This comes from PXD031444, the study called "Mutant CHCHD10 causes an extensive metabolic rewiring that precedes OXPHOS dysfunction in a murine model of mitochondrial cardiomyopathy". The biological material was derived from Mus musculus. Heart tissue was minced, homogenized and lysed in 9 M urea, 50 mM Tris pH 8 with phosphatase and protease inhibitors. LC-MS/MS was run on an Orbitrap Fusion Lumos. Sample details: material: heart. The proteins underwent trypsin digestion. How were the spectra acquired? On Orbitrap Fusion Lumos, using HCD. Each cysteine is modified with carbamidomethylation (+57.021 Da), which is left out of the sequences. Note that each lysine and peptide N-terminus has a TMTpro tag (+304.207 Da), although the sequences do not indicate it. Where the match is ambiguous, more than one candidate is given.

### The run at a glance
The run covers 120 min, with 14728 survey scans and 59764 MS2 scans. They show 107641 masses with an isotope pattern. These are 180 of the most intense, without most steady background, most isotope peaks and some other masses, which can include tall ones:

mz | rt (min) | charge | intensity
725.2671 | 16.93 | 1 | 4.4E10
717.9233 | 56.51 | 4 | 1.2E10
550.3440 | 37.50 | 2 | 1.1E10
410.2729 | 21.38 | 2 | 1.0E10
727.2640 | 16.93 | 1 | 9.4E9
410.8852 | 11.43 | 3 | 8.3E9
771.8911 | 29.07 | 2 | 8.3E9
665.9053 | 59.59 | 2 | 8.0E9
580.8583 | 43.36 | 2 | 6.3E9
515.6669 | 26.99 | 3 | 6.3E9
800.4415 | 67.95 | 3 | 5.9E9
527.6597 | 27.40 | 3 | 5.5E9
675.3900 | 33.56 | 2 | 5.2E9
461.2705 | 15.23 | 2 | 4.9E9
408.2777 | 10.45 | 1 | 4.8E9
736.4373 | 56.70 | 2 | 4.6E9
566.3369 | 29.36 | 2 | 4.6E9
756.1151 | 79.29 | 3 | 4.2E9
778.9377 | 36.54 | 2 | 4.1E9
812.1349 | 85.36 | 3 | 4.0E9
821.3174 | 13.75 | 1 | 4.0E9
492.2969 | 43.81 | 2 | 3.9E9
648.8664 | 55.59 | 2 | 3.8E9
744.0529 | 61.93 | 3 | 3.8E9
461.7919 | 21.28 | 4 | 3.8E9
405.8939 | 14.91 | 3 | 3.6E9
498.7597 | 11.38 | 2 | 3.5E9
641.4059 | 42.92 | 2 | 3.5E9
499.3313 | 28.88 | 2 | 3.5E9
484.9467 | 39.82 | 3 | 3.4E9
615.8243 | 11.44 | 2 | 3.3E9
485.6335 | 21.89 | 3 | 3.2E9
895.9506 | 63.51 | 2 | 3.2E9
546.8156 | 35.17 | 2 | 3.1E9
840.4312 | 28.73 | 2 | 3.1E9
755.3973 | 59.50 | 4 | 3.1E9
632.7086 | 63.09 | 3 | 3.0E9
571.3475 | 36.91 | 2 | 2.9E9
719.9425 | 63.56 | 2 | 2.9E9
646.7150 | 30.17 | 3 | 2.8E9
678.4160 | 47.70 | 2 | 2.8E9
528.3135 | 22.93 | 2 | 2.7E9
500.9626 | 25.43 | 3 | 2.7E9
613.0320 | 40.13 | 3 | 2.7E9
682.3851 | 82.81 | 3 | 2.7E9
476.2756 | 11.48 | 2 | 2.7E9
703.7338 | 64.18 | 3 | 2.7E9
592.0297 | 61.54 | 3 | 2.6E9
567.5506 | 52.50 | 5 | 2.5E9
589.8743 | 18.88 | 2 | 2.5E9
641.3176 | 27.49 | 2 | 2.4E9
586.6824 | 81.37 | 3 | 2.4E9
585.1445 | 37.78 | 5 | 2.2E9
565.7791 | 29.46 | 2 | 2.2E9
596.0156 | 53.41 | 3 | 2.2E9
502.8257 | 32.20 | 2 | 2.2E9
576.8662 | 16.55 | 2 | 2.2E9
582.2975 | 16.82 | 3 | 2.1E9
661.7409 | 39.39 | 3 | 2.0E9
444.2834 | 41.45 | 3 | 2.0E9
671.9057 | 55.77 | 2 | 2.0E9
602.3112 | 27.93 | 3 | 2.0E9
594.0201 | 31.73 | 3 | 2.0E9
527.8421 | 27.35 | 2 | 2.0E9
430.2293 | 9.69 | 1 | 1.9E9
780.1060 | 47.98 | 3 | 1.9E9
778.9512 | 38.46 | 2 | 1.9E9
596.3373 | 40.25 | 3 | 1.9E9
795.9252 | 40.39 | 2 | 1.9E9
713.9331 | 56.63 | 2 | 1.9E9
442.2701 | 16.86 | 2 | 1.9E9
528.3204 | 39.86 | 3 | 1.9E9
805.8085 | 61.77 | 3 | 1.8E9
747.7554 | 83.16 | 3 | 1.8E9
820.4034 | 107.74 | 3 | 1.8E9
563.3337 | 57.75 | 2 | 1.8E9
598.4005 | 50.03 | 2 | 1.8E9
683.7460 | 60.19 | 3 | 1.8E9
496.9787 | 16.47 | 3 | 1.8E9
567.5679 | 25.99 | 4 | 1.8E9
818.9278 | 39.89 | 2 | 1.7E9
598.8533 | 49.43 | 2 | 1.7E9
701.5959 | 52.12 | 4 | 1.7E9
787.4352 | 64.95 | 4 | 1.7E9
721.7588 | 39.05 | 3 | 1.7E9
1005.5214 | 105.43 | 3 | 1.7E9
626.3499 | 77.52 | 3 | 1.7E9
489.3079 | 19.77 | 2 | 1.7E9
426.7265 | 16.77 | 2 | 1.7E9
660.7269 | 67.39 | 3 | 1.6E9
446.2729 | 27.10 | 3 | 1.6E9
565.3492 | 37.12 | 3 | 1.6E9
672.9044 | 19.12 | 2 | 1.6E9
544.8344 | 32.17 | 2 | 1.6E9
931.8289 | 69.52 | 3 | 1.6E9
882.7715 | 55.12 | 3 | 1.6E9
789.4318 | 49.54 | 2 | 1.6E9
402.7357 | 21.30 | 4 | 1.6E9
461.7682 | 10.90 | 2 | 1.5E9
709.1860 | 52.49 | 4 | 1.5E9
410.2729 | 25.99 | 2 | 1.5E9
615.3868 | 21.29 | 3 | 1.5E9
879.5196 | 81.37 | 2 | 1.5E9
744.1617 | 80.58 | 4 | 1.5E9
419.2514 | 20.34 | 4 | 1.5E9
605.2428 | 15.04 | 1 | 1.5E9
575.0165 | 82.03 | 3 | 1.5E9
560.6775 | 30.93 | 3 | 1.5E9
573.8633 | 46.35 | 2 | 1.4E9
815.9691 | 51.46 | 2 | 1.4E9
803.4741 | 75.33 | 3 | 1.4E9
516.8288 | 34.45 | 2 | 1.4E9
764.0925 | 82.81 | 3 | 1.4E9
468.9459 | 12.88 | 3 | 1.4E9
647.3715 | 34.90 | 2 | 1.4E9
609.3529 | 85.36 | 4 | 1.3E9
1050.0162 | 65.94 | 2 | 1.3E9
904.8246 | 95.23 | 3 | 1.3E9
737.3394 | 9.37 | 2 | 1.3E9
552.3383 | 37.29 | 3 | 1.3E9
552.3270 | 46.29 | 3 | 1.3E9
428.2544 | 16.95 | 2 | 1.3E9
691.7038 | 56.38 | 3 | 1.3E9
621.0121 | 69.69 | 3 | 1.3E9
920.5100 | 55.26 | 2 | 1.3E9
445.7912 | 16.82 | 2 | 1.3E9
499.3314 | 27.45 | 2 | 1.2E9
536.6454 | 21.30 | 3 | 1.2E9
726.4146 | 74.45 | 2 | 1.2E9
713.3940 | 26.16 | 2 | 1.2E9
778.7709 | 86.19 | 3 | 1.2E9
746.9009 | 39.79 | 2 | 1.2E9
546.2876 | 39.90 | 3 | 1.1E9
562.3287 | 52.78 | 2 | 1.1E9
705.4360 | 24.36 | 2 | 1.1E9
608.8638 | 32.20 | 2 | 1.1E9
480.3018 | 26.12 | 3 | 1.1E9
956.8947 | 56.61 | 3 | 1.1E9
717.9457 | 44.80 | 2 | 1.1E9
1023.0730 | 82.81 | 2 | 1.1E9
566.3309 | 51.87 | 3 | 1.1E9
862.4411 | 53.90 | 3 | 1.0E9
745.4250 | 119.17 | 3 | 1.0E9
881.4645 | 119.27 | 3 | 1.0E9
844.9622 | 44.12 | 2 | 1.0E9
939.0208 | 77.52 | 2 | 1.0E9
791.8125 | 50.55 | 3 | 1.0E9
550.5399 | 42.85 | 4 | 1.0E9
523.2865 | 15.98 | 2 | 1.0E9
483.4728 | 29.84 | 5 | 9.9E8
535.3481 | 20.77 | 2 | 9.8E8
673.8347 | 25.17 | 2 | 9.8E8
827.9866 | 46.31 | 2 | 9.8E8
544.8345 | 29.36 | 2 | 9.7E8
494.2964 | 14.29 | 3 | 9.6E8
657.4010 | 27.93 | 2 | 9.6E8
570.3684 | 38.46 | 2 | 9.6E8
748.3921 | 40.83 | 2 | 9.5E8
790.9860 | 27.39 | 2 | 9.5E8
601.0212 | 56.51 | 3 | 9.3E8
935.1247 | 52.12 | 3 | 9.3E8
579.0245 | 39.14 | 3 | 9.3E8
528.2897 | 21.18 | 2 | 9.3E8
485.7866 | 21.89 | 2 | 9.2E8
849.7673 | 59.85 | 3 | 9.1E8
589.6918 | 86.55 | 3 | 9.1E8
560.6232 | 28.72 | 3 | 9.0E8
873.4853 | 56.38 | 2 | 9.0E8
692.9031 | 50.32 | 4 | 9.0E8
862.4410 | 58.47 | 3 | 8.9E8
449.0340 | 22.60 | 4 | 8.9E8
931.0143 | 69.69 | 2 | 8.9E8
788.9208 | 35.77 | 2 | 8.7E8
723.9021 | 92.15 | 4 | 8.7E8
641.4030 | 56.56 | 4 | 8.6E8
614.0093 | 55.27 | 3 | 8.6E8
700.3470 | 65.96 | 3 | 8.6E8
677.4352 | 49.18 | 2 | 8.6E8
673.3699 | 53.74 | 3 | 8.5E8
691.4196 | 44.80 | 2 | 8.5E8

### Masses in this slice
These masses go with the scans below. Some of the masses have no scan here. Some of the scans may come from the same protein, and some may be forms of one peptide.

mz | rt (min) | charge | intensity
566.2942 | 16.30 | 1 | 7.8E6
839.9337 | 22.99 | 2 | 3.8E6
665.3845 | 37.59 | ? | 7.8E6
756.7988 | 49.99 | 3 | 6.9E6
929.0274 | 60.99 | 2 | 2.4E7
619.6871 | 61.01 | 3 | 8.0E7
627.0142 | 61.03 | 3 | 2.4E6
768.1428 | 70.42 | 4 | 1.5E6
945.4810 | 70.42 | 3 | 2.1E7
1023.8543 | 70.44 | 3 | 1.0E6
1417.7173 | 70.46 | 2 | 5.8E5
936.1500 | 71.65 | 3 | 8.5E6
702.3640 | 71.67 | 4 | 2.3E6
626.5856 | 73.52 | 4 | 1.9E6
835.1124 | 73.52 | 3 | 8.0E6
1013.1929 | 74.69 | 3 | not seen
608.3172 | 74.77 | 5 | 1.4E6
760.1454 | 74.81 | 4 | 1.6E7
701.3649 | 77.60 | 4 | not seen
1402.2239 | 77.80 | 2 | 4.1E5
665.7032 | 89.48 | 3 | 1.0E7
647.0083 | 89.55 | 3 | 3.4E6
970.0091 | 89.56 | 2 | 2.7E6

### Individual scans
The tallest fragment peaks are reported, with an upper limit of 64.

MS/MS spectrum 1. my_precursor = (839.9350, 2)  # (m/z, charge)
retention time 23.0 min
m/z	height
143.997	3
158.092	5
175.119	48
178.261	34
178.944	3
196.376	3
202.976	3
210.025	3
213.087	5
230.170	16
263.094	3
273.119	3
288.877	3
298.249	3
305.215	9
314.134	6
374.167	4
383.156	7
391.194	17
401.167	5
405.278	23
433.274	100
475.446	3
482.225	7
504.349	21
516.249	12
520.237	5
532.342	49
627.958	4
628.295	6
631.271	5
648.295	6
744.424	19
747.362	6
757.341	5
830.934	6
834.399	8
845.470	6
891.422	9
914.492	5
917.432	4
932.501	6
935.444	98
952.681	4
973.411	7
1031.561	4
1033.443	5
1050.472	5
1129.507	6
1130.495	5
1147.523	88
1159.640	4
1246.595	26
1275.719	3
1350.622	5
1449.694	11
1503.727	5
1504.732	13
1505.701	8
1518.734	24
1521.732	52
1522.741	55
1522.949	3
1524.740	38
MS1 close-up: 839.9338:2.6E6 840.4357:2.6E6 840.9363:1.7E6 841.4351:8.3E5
Hits:
  QVPDTSVQETDR	99%
Peak assignments:
175.119 y(1)+
391.194 y(3)+
520.237 y(4)+
648.295 y(5)+
747.362 y(6)+
834.399 y(7)+
935.444 y(8)+
1050.472 y(9)+
1147.523 y(10)+
1246.595 y(11)+
433.274 b(1)+
532.342 b(2)+
744.424 b(4)+
845.470 b(5)+
932.501 b(6)+
1031.561 b(7)+
1159.640 b(8)+
158.092 y(1)-NH3+
273.119 y(2)-NH3+
374.167 y(3)-NH3+
631.271 y(5)-NH3+
917.432 y(8)-H2O+
1033.443 y(9)-NH3+
1129.507 y(10)-H2O+
1130.495 y(10)-NH3+
914.492 b(6)-H2O+
405.278 a(1)+
504.349 a(2)+
830.934 precursor-H2O++
213.087 int. PD
314.134 int. PDT
401.167 int. PDTS
628.295 int. PDTSVQ
305.215 whole tag

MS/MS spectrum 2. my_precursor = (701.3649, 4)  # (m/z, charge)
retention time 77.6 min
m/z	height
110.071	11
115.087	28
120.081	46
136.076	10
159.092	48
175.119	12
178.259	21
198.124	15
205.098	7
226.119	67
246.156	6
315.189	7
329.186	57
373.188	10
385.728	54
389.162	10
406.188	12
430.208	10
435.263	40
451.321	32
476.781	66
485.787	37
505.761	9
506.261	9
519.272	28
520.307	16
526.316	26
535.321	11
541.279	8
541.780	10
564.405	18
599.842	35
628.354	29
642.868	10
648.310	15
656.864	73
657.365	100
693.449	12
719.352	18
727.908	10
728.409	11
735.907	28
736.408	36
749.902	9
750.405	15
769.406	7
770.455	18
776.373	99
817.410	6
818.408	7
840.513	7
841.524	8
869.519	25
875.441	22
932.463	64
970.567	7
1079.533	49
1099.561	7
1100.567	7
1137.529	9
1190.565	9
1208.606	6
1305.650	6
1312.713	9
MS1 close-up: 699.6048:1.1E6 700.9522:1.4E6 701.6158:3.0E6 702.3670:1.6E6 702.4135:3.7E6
Hits:
  TNHLVTVEGGWPQFGVGAEICAR	99%
Peak assignments:
175.119 y(1)+
246.156 y(2)+
406.188 y(3)+
519.272 y(4)+
648.310 y(5)+
719.352 y(6)+
776.373 y(7)+
875.441 y(8)+
932.463 y(9)+
1079.533 y(10)+
520.307 b(2)+
657.365 b(3)+
329.186 b(3)++
770.455 b(4)+
385.728 b(4)++
869.519 b(5)+
435.263 b(5)++
970.567 b(6)+
485.787 b(6)++
535.321 b(7)++
599.842 b(8)++
628.354 b(9)++
1312.713 b(10)+
656.864 b(10)++
749.902 b(11)++
389.162 y(3)-NH3+
1190.565 y(11)-NH3+
476.781 b(6)-H2O++
526.316 b(7)-H2O++
1305.650 b(22)-H2O++
841.524 a(5)+
198.124 int. PQ-CO
205.098 int. FG
226.119 int. PQ
373.188 int. PQF
430.208 int. PQFG
110.071 imm. H
120.081 imm. F
159.092 imm. W
750.405 b(11)++ isotope

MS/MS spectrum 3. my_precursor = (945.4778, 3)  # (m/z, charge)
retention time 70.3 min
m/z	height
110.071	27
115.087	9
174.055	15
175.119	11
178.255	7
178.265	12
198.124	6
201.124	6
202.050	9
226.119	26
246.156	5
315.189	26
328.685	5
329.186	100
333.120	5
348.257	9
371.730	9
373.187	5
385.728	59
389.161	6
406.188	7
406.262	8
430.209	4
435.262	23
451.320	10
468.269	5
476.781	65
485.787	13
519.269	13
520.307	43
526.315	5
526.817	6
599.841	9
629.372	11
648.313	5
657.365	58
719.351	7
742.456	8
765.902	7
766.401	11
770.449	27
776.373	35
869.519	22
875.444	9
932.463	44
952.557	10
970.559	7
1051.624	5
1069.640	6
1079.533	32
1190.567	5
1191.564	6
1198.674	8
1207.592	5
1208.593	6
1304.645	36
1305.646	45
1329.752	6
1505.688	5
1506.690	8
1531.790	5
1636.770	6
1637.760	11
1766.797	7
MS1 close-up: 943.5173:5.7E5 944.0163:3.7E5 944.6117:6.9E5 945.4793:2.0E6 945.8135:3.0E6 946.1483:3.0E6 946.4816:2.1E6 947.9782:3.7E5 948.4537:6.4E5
Against scan 2, this peptide measures about 31.98 Da heavier. Shared peaks include scan 2's y(3)+, y(4)+, y(5)+, y(6)+, y(7)+, y(8)+, y(9)+ and y(10)+. Shifted by that mass, divided by the ion's charge: scan 2's b(11)++ to 765.902.
Hits:
  TNHLVTVEGGW(+31.99)PQFGVGAEICAR	90%
Peak assignments:
175.119 y(1)+
246.156 y(2)+
406.188 y(3)+
519.269 y(4)+
648.313 y(5)+
719.351 y(6)+
776.373 y(7)+
875.444 y(8)+
932.463 y(9)+
1079.533 y(10)+
1207.592 y(11)+
1304.645 y(12)+
1636.770 y(15)+
406.262 b(1)+
520.307 b(2)+
657.365 b(3)+
329.186 b(3)++
770.449 b(4)+
385.728 b(4)++
869.519 b(5)+
435.262 b(5)++
970.559 b(6)+
485.787 b(6)++
1069.640 b(7)+
1198.674 b(8)+
599.841 b(8)++
765.902 b(11)++
389.161 y(3)-NH3+
1190.567 y(11)-NH3+
1505.688 y(13)-NH3+
952.557 b(6)-H2O+
476.781 b(6)-H2O++
1051.624 b(7)-H2O+
526.315 b(7)-H2O++
629.372 a(3)+
742.456 a(4)+
198.124 int. PQ-CO
201.124 int. VT
226.119 int. PQ
333.120 int. GGW(+31.99)
373.187 int. PQF
430.209 int. PQFG
110.071 imm. H
526.817 b(7)-H2O++ isotope
766.401 b(11)++ isotope
1191.564 y(11)-NH3+ isotope
1208.593 y(11)+ isotope
1305.646 y(12)+ isotope
1506.690 y(13)-NH3+ isotope
1637.760 y(15)+ isotope

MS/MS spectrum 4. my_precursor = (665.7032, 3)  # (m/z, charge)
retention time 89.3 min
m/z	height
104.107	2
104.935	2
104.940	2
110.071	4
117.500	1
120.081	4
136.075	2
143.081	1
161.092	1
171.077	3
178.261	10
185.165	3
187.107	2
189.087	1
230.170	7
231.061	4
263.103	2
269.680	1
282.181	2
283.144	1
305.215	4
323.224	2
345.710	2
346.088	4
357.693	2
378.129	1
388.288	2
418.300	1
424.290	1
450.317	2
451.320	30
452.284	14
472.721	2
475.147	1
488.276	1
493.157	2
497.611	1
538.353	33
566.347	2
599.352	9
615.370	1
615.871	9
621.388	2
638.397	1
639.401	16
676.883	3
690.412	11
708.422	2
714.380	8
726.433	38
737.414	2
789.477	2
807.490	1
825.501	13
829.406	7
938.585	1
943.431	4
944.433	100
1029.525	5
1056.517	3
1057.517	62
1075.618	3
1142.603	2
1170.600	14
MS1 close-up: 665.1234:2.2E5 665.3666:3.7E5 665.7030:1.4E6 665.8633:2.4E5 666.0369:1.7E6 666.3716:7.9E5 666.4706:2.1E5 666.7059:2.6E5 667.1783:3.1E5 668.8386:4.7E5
Hits:
  FFDDDLLVSTSK	99%
Peak assignments:
451.320 y(1)+
538.353 y(2)+
269.680 y(2)++
639.401 y(3)+
726.433 y(4)+
825.501 y(5)+
938.585 y(6)+
452.284 b(1)+
599.352 b(2)+
714.380 b(3)+
829.406 b(4)+
944.433 b(5)+
1057.517 b(6)+
1170.600 b(7)+
621.388 y(3)-H2O+
708.422 y(4)-H2O+
807.490 y(5)-H2O+
424.290 a(1)+
1029.525 a(6)+
1142.603 a(7)+
161.092 int. ST-CO
171.077 int. ST-H2O
187.107 int. VS
189.087 int. ST
231.061 int. DD
263.103 int. FD
346.088 int. DDD
378.129 int. FDD
493.157 int. FDDD
120.081 imm. F
305.215 whole tag

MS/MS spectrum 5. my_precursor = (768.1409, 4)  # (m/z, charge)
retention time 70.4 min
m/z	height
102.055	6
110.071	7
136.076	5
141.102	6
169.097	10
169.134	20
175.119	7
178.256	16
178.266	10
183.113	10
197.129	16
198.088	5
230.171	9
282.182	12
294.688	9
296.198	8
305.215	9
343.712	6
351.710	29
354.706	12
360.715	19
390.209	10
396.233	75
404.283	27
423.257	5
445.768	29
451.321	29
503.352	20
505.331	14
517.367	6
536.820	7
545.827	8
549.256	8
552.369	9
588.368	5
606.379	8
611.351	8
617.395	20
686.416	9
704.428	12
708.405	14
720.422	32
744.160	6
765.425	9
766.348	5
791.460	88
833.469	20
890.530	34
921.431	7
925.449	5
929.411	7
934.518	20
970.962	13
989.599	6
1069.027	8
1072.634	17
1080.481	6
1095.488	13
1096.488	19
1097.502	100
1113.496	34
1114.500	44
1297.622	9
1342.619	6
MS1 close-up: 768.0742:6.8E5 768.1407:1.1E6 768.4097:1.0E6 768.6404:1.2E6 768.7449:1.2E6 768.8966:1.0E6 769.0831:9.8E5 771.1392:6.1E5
Hits:
  VVNSETPVVVDFHAQW(+31.99)CGPCK	85%
Peak assignments:
451.321 y(1)+
611.351 y(2)+
708.405 y(3)+
354.706 y(3)++
765.425 y(4)+
925.449 y(5)+
1342.619 y(8)+
404.283 b(1)+
503.352 b(2)+
617.395 b(3)+
704.428 b(4)+
833.469 b(5)+
934.518 b(6)+
686.416 b(4)-H2O+
296.198 int. PVV
102.055 imm. E
110.071 imm. H
305.215 whole tag

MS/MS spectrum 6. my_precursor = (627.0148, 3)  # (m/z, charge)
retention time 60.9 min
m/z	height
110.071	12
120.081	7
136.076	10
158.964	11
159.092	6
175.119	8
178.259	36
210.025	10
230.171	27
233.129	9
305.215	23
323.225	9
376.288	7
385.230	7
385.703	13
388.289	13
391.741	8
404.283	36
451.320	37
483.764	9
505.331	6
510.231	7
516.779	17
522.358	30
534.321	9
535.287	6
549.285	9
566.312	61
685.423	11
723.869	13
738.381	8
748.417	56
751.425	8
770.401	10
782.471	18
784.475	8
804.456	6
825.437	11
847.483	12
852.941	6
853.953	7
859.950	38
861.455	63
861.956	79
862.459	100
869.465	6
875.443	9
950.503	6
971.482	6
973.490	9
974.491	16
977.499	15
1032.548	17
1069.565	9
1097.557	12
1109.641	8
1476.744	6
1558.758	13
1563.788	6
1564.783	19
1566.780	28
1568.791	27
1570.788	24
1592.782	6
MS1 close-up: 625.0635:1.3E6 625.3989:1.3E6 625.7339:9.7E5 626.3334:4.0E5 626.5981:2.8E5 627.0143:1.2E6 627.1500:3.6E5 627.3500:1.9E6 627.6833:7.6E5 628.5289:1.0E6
Hits: none found

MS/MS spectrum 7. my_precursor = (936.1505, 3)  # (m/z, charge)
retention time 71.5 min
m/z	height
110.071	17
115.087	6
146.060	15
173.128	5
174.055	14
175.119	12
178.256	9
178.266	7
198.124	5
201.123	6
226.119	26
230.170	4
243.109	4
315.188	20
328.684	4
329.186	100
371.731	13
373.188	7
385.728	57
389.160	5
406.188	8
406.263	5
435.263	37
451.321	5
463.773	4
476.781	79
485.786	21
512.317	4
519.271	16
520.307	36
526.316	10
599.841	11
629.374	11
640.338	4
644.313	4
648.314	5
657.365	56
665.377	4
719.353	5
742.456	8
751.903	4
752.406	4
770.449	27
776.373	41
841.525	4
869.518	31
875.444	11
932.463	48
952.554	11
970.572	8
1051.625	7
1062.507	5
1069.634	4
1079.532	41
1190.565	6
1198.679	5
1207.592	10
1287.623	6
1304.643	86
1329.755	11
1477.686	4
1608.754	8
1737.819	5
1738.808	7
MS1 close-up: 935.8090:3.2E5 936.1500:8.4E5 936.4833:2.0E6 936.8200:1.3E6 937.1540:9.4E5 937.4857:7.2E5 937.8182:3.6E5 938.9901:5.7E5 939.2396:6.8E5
Against scan 2, the neutral mass is about 4.00 Da heavier. Shared peaks include that scan's y(3)+, y(4)+, y(5)+, y(6)+, y(7)+, y(8)+, y(9)+ and y(10)+. Shifted by that mass, divided by the ion's charge: scan 2's b(11)++ to 751.903.
Hits:
  TNHLVTVEGGW(+3.99)PQFGVGAEICAR	90%
Peak assignments:
175.119 y(1)+
406.188 y(3)+
519.271 y(4)+
648.314 y(5)+
719.353 y(6)+
776.373 y(7)+
875.444 y(8)+
932.463 y(9)+
1079.532 y(10)+
1207.592 y(11)+
1304.643 y(12)+
1608.754 y(15)+
1737.819 y(16)+
406.263 b(1)+
520.307 b(2)+
657.365 b(3)+
329.186 b(3)++
770.449 b(4)+
385.728 b(4)++
869.518 b(5)+
435.263 b(5)++
970.572 b(6)+
485.786 b(6)++
1069.634 b(7)+
1198.679 b(8)+
599.841 b(8)++
751.903 b(11)++
389.160 y(3)-NH3+
1062.507 y(10)-NH3+
1190.565 y(11)-NH3+
1287.623 y(12)-NH3+
644.313 y(12)-NH3++
1477.686 y(13)-NH3+
640.338 b(3)-NH3+
952.554 b(6)-H2O+
476.781 b(6)-H2O++
1051.625 b(7)-H2O+
526.316 b(7)-H2O++
629.374 a(3)+
742.456 a(4)+
841.525 a(5)+
173.128 int. VT-CO
198.124 int. PQ-CO
201.123 int. VT
226.119 int. PQ
373.188 int. PQF
110.071 imm. H
752.406 b(11)++ isotope
1738.808 y(16)+ isotope

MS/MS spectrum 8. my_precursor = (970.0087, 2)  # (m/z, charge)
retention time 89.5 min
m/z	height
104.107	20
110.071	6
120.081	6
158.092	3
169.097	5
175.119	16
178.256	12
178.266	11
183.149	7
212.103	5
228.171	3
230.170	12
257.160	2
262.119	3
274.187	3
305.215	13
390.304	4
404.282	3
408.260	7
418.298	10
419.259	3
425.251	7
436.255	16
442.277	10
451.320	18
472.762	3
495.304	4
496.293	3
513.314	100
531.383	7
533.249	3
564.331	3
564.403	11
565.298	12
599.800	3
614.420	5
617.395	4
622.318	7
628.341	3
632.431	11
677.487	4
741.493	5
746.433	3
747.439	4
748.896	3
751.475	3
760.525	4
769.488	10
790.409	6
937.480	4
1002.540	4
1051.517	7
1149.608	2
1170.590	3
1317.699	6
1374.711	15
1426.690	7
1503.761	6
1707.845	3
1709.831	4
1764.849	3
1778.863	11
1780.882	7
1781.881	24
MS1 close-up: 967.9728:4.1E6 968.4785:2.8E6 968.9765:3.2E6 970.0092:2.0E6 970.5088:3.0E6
Hits:
  MEGPAFNFLDAPAVR	99%
Peak assignments:
175.119 y(1)+
274.187 y(2)+
442.277 y(4)+
513.314 y(5)+
628.341 y(6)+
1002.540 y(9)+
1149.608 y(10)+
1317.699 y(12)+
1374.711 y(13)+
1503.761 y(14)+
436.255 b(1)+
565.298 b(2)+
622.318 b(3)+
790.409 b(5)+
937.480 b(6)+
1051.517 b(7)+
1426.690 b(10)+
158.092 y(1)-NH3+
257.160 y(2)-NH3+
425.251 y(4)-NH3+
496.293 y(5)-NH3+
408.260 a(1)+
169.097 int. PA
262.119 int. FN
120.081 imm. F
305.215 whole tag

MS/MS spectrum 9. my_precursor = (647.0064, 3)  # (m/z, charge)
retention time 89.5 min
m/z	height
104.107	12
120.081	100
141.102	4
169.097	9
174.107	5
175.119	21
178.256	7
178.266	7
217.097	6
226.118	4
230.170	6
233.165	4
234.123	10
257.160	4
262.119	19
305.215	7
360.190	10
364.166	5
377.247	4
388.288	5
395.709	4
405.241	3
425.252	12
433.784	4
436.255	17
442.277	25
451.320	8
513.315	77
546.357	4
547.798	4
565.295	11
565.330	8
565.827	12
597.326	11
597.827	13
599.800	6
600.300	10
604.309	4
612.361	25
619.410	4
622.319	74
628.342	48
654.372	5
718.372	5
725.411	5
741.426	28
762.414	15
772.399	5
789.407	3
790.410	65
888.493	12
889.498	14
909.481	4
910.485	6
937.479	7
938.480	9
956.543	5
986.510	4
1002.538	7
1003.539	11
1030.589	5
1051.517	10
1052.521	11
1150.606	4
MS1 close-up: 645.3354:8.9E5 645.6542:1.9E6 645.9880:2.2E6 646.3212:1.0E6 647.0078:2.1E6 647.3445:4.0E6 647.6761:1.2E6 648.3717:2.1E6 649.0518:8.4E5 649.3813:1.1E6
Same neutral mass as scan 8, in a different charge state and at about the same time. The peaks in common include scan 8's b(5)+, b(6)+, b(7)+, y(1)+, y(4)+, y(5)+, y(6)+ and y(9)+.
Hits:
  MEGPAFNFLDAPAVR	99%
Peak assignments:
175.119 y(1)+
442.277 y(4)+
513.315 y(5)+
257.160 y(5)++
628.342 y(6)+
741.426 y(7)+
888.493 y(8)+
1002.538 y(9)+
436.255 b(1)+
565.295 b(2)+
622.319 b(3)+
790.410 b(5)+
937.479 b(6)+
1051.517 b(7)+
425.252 y(4)-NH3+
604.309 b(3)-H2O+
772.399 b(5)-H2O+
762.414 a(5)+
909.481 a(6)+
141.102 int. PA-CO
169.097 int. PA
226.118 int. GPA
234.123 int. FN-CO
262.119 int. FN
120.081 imm. F
305.215 whole tag
889.498 y(8)+ isotope
938.480 b(6)+ isotope
1052.521 b(7)+ isotope

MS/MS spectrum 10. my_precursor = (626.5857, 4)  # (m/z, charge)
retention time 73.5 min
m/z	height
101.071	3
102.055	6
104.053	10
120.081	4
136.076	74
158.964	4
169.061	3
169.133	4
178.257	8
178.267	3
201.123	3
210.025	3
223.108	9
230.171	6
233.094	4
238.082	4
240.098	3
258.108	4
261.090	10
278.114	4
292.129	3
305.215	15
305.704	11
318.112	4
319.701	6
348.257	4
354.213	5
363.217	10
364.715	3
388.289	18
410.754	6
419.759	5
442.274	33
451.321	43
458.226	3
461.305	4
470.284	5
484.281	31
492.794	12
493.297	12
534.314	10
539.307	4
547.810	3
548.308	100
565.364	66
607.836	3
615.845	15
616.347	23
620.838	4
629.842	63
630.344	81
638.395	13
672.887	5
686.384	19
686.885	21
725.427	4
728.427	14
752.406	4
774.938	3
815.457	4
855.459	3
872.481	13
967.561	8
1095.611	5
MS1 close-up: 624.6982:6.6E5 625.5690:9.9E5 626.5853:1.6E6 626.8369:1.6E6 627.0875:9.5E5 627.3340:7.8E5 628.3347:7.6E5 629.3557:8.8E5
Hits:
  HPVSLEQYLMEGSYNK	99%
Peak assignments:
451.321 y(1)+
565.364 y(2)+
728.427 y(3)+
364.715 y(3)++
815.457 y(4)+
872.481 y(5)+
442.274 b(1)+
638.395 b(3)+
319.701 b(3)++
725.427 b(4)+
363.217 b(4)++
419.759 b(5)++
967.561 b(6)+
484.281 b(6)++
1095.611 b(7)+
548.308 b(7)++
629.842 b(8)++
686.384 b(9)++
855.459 y(5)-NH3+
354.213 b(4)-H2O++
410.754 b(5)-H2O++
539.307 b(7)-H2O++
620.838 b(8)-H2O++
201.123 int. SL
233.094 int. ME-CO
240.098 int. EQ-H2O
258.108 int. EQ
261.090 int. ME
278.114 int. YN
292.129 int. QY
318.112 int. MEG
458.226 int. SLEQ
101.071 imm. Q
102.055 imm. E
104.053 imm. M
136.076 imm. Y
305.215 whole tag
630.344 b(8)++ isotope
686.885 b(9)++ isotope

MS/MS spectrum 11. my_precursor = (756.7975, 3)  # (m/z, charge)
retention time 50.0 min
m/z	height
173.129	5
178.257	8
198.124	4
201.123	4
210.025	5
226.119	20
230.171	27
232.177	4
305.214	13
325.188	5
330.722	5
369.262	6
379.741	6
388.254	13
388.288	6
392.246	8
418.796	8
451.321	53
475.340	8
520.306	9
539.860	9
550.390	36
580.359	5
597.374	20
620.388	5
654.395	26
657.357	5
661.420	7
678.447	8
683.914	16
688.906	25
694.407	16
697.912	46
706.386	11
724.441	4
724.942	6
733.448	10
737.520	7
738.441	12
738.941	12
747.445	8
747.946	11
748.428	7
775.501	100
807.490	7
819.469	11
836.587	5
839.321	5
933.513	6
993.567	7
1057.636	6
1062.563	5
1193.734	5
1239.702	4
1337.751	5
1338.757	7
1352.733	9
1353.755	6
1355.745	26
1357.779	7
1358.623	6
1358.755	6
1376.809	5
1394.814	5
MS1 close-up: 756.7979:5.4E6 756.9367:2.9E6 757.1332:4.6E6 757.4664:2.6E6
Hits:
  KVLEDNSVPQVK	99%
Peak assignments:
451.321 y(1)+
550.390 y(2)+
678.447 y(3)+
775.501 y(4)+
388.254 y(4)++
737.520 b(1)+
369.262 b(1)++
836.587 b(2)+
418.796 b(2)++
475.340 b(3)++
539.860 b(4)++
1193.734 b(5)+
597.374 b(5)++
654.395 b(6)++
1394.814 b(7)+
697.912 b(7)++
747.445 b(8)++
661.420 y(3)-NH3+
379.741 y(4)-NH3++
1057.636 y(7)-H2O+
1376.809 b(7)-H2O+
688.906 b(7)-H2O++
738.441 b(8)-H2O++
198.124 int. PQ-CO
226.119 int. PQ
325.188 int. VPQ
305.214 whole tag
738.941 b(8)-H2O++ isotope
747.946 b(8)++ isotope

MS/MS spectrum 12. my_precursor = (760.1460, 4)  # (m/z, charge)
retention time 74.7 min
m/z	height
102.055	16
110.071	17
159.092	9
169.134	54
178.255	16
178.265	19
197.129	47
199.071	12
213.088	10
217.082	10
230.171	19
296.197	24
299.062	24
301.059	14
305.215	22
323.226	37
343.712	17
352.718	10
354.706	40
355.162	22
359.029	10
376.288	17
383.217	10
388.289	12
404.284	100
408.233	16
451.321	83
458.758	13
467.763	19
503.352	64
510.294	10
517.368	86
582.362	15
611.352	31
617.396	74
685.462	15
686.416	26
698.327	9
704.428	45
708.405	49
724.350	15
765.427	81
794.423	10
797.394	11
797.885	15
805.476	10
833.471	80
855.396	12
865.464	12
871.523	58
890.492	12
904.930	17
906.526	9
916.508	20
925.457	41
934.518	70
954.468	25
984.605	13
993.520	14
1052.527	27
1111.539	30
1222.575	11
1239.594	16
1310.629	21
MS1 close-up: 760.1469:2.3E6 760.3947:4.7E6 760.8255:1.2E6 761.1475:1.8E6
Against scan 5, this peptide measures about 31.98 Da lighter. The peaks in common include that scan's b(5)+, b(6)+, y(1)+, y(2)+, y(3)+, y(3)++, y(4)+ and y(5)+. Moved by the same mass: scan 5's y(8)+ to 1310.629.
Hits:
  VVNSETPVVVDFHAQWCGPCK	99%
Peak assignments:
451.321 y(1)+
611.352 y(2)+
708.405 y(3)+
354.706 y(3)++
765.427 y(4)+
383.217 y(4)++
925.457 y(5)+
1111.539 y(6)+
1239.594 y(7)+
1310.629 y(8)+
724.350 y(9)++
797.885 y(10)++
855.396 y(11)++
904.930 y(12)++
954.468 y(13)++
1052.527 y(15)++
404.284 b(1)+
503.352 b(2)+
617.396 b(3)+
704.428 b(4)+
833.471 b(5)+
934.518 b(6)+
1222.575 y(7)-NH3+
686.416 b(4)-H2O+
916.508 b(6)-H2O+
376.288 a(1)+
805.476 a(5)+
906.526 a(6)+
169.134 int. PV-CO
197.129 int. PV
199.071 int. SE-H2O
217.082 int. SE
296.197 int. PVV
510.294 int. PVVVD
102.055 imm. E
110.071 imm. H
159.092 imm. W
305.215 whole tag

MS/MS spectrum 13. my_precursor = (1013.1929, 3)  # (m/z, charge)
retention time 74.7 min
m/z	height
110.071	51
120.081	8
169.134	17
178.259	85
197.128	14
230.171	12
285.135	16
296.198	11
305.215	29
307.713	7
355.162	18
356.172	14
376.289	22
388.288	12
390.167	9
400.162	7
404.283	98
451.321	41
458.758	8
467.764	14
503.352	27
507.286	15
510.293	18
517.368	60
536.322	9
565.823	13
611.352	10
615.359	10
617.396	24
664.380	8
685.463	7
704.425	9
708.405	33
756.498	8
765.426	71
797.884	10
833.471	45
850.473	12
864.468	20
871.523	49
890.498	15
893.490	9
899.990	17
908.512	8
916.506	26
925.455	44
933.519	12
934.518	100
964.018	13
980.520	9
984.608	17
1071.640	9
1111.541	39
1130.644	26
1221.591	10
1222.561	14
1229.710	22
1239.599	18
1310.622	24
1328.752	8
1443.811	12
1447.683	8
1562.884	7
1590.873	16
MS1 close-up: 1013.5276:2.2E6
Same neutral mass as scan 12, at another charge and at about the same time. The peaks in common include that scan's y(2)+, y(3)+, y(4)+, y(5)+, y(6)+, y(7)+, y(8)+ and y(10)++.
Hits:
  VVNSETPVVVDFHAQWCGPCK	99%
Peak assignments:
451.321 y(1)+
611.352 y(2)+
708.405 y(3)+
765.426 y(4)+
925.455 y(5)+
1111.541 y(6)+
1239.599 y(7)+
1310.622 y(8)+
1447.683 y(9)+
797.884 y(10)++
404.283 b(1)+
503.352 b(2)+
617.396 b(3)+
704.425 b(4)+
833.471 b(5)+
934.518 b(6)+
1130.644 b(8)+
1229.710 b(9)+
1443.811 b(11)+
1590.873 b(12)+
864.468 b(13)++
899.990 b(14)++
964.018 b(15)++
1222.561 y(7)-NH3+
916.506 b(6)-H2O+
376.289 a(1)+
1562.884 a(12)+
169.134 int. PV-CO
197.128 int. PV
285.135 int. FH
296.198 int. PVV
356.172 int. FHA
400.162 int. DFH
510.293 int. PVVVD
110.071 imm. H
120.081 imm. F
305.215 whole tag

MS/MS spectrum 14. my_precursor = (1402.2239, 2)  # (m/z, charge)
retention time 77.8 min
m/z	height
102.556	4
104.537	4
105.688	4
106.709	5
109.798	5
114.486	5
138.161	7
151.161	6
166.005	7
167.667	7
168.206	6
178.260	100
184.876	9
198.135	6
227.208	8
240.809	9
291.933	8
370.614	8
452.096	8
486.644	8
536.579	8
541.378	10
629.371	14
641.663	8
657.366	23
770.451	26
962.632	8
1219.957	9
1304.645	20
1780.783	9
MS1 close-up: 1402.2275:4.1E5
Hits:
  TNHLVTVEGGWPQFGVGAEICAR at M+1	60%
Peak assignments:
1304.645 y(12)+
657.366 b(3)+
770.451 b(4)+
629.371 a(3)+

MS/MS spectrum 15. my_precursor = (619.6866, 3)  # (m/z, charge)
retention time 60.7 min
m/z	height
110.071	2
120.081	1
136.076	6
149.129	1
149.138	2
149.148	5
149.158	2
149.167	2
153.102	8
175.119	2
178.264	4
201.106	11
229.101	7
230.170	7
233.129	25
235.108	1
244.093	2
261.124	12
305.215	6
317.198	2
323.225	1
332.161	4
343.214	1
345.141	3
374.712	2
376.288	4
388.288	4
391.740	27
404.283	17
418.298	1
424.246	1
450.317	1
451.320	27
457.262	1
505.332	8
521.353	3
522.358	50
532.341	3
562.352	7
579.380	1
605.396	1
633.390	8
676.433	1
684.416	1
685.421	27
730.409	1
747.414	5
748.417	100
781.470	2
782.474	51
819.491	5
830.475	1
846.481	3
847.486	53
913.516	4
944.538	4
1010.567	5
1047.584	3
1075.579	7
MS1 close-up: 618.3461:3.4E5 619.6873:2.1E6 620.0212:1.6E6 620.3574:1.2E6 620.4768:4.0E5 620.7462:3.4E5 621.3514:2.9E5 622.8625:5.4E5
Hits:
  VTGADVPMPYAK	99%
Peak assignments:
451.320 y(1)+
522.358 y(2)+
685.421 y(3)+
343.214 y(3)++
782.474 y(4)+
391.740 y(4)++
913.516 y(5)+
457.262 y(5)++
1010.567 y(6)+
404.283 b(1)+
505.332 b(2)+
562.352 b(3)+
633.390 b(4)+
748.417 b(5)+
847.486 b(6)+
944.538 b(7)+
1075.579 b(8)+
730.409 b(5)-H2O+
376.288 a(1)+
605.396 a(4)+
819.491 a(6)+
1047.584 a(8)+
201.106 int. PM-CO
229.101 int. PM
233.129 int. PY-CO
235.108 int. YA
244.093 int. GAD
261.124 int. PY
332.161 int. PYA
345.141 int. TGAD
136.076 imm. Y
305.215 whole tag

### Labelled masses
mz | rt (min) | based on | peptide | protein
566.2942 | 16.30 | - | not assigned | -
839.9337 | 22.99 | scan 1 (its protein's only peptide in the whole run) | QVPDTSVQETDR | Emc4 (rests on one peptide)
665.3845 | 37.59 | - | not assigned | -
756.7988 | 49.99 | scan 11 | KVLEDNSVPQVK | Pdhb
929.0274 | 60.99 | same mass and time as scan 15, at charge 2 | VTGADVPMPYAK | Pdhb
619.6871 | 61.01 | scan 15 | VTGADVPMPYAK | Pdhb
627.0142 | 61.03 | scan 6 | not assigned | -
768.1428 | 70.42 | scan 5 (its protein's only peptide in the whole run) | VVNSETPVVVDFHAQW(+31.99)CGPCK | Txn2 (rests on one peptide)
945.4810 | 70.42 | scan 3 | TNHLVTVEGGW(+31.99)PQFGVGAEICAR | Pdhb
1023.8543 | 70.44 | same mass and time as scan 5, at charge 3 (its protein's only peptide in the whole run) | VVNSETPVVVDFHAQW(+31.99)CGPCK | Txn2 (rests on one peptide)
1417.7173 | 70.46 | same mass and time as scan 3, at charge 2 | TNHLVTVEGGW(+31.99)PQFGVGAEICAR | Pdhb
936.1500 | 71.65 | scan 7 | TNHLVTVEGGW(+3.99)PQFGVGAEICAR | Pdhb
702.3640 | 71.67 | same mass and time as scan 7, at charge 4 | TNHLVTVEGGW(+3.99)PQFGVGAEICAR | Pdhb
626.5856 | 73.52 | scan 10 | HPVSLEQYLMEGSYNK | Psmd8
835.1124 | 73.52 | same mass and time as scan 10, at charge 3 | HPVSLEQYLMEGSYNK | Psmd8
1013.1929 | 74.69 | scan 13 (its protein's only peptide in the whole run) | VVNSETPVVVDFHAQWCGPCK | Txn2 (rests on one peptide)
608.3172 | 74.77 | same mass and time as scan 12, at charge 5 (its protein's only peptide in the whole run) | VVNSETPVVVDFHAQWCGPCK | Txn2 (rests on one peptide)
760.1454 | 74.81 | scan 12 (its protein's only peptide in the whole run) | VVNSETPVVVDFHAQWCGPCK | Txn2 (rests on one peptide)
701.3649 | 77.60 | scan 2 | TNHLVTVEGGWPQFGVGAEICAR | Pdhb
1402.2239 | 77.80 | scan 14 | TNHLVTVEGGWPQFGVGAEICAR at M+1 (uncertain) | Pdhb, if the peptide is right
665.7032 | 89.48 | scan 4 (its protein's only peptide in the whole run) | FFDDDLLVSTSK | Pde6d (rests on one peptide)
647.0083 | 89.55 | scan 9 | MEGPAFNFLDAPAVR | Pdhb
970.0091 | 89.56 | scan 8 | MEGPAFNFLDAPAVR | Pdhb

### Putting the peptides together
- Scans 2, 3, 7, 8, 9, 11 and 15: 4 peptides of Pyruvate dehydrogenase E1 component subunit beta, mitochondrial (Pdhb, Q9D051). These scans cover residues 286-308 and 310-347 of its 359 residues. Scan 14 may belong here too.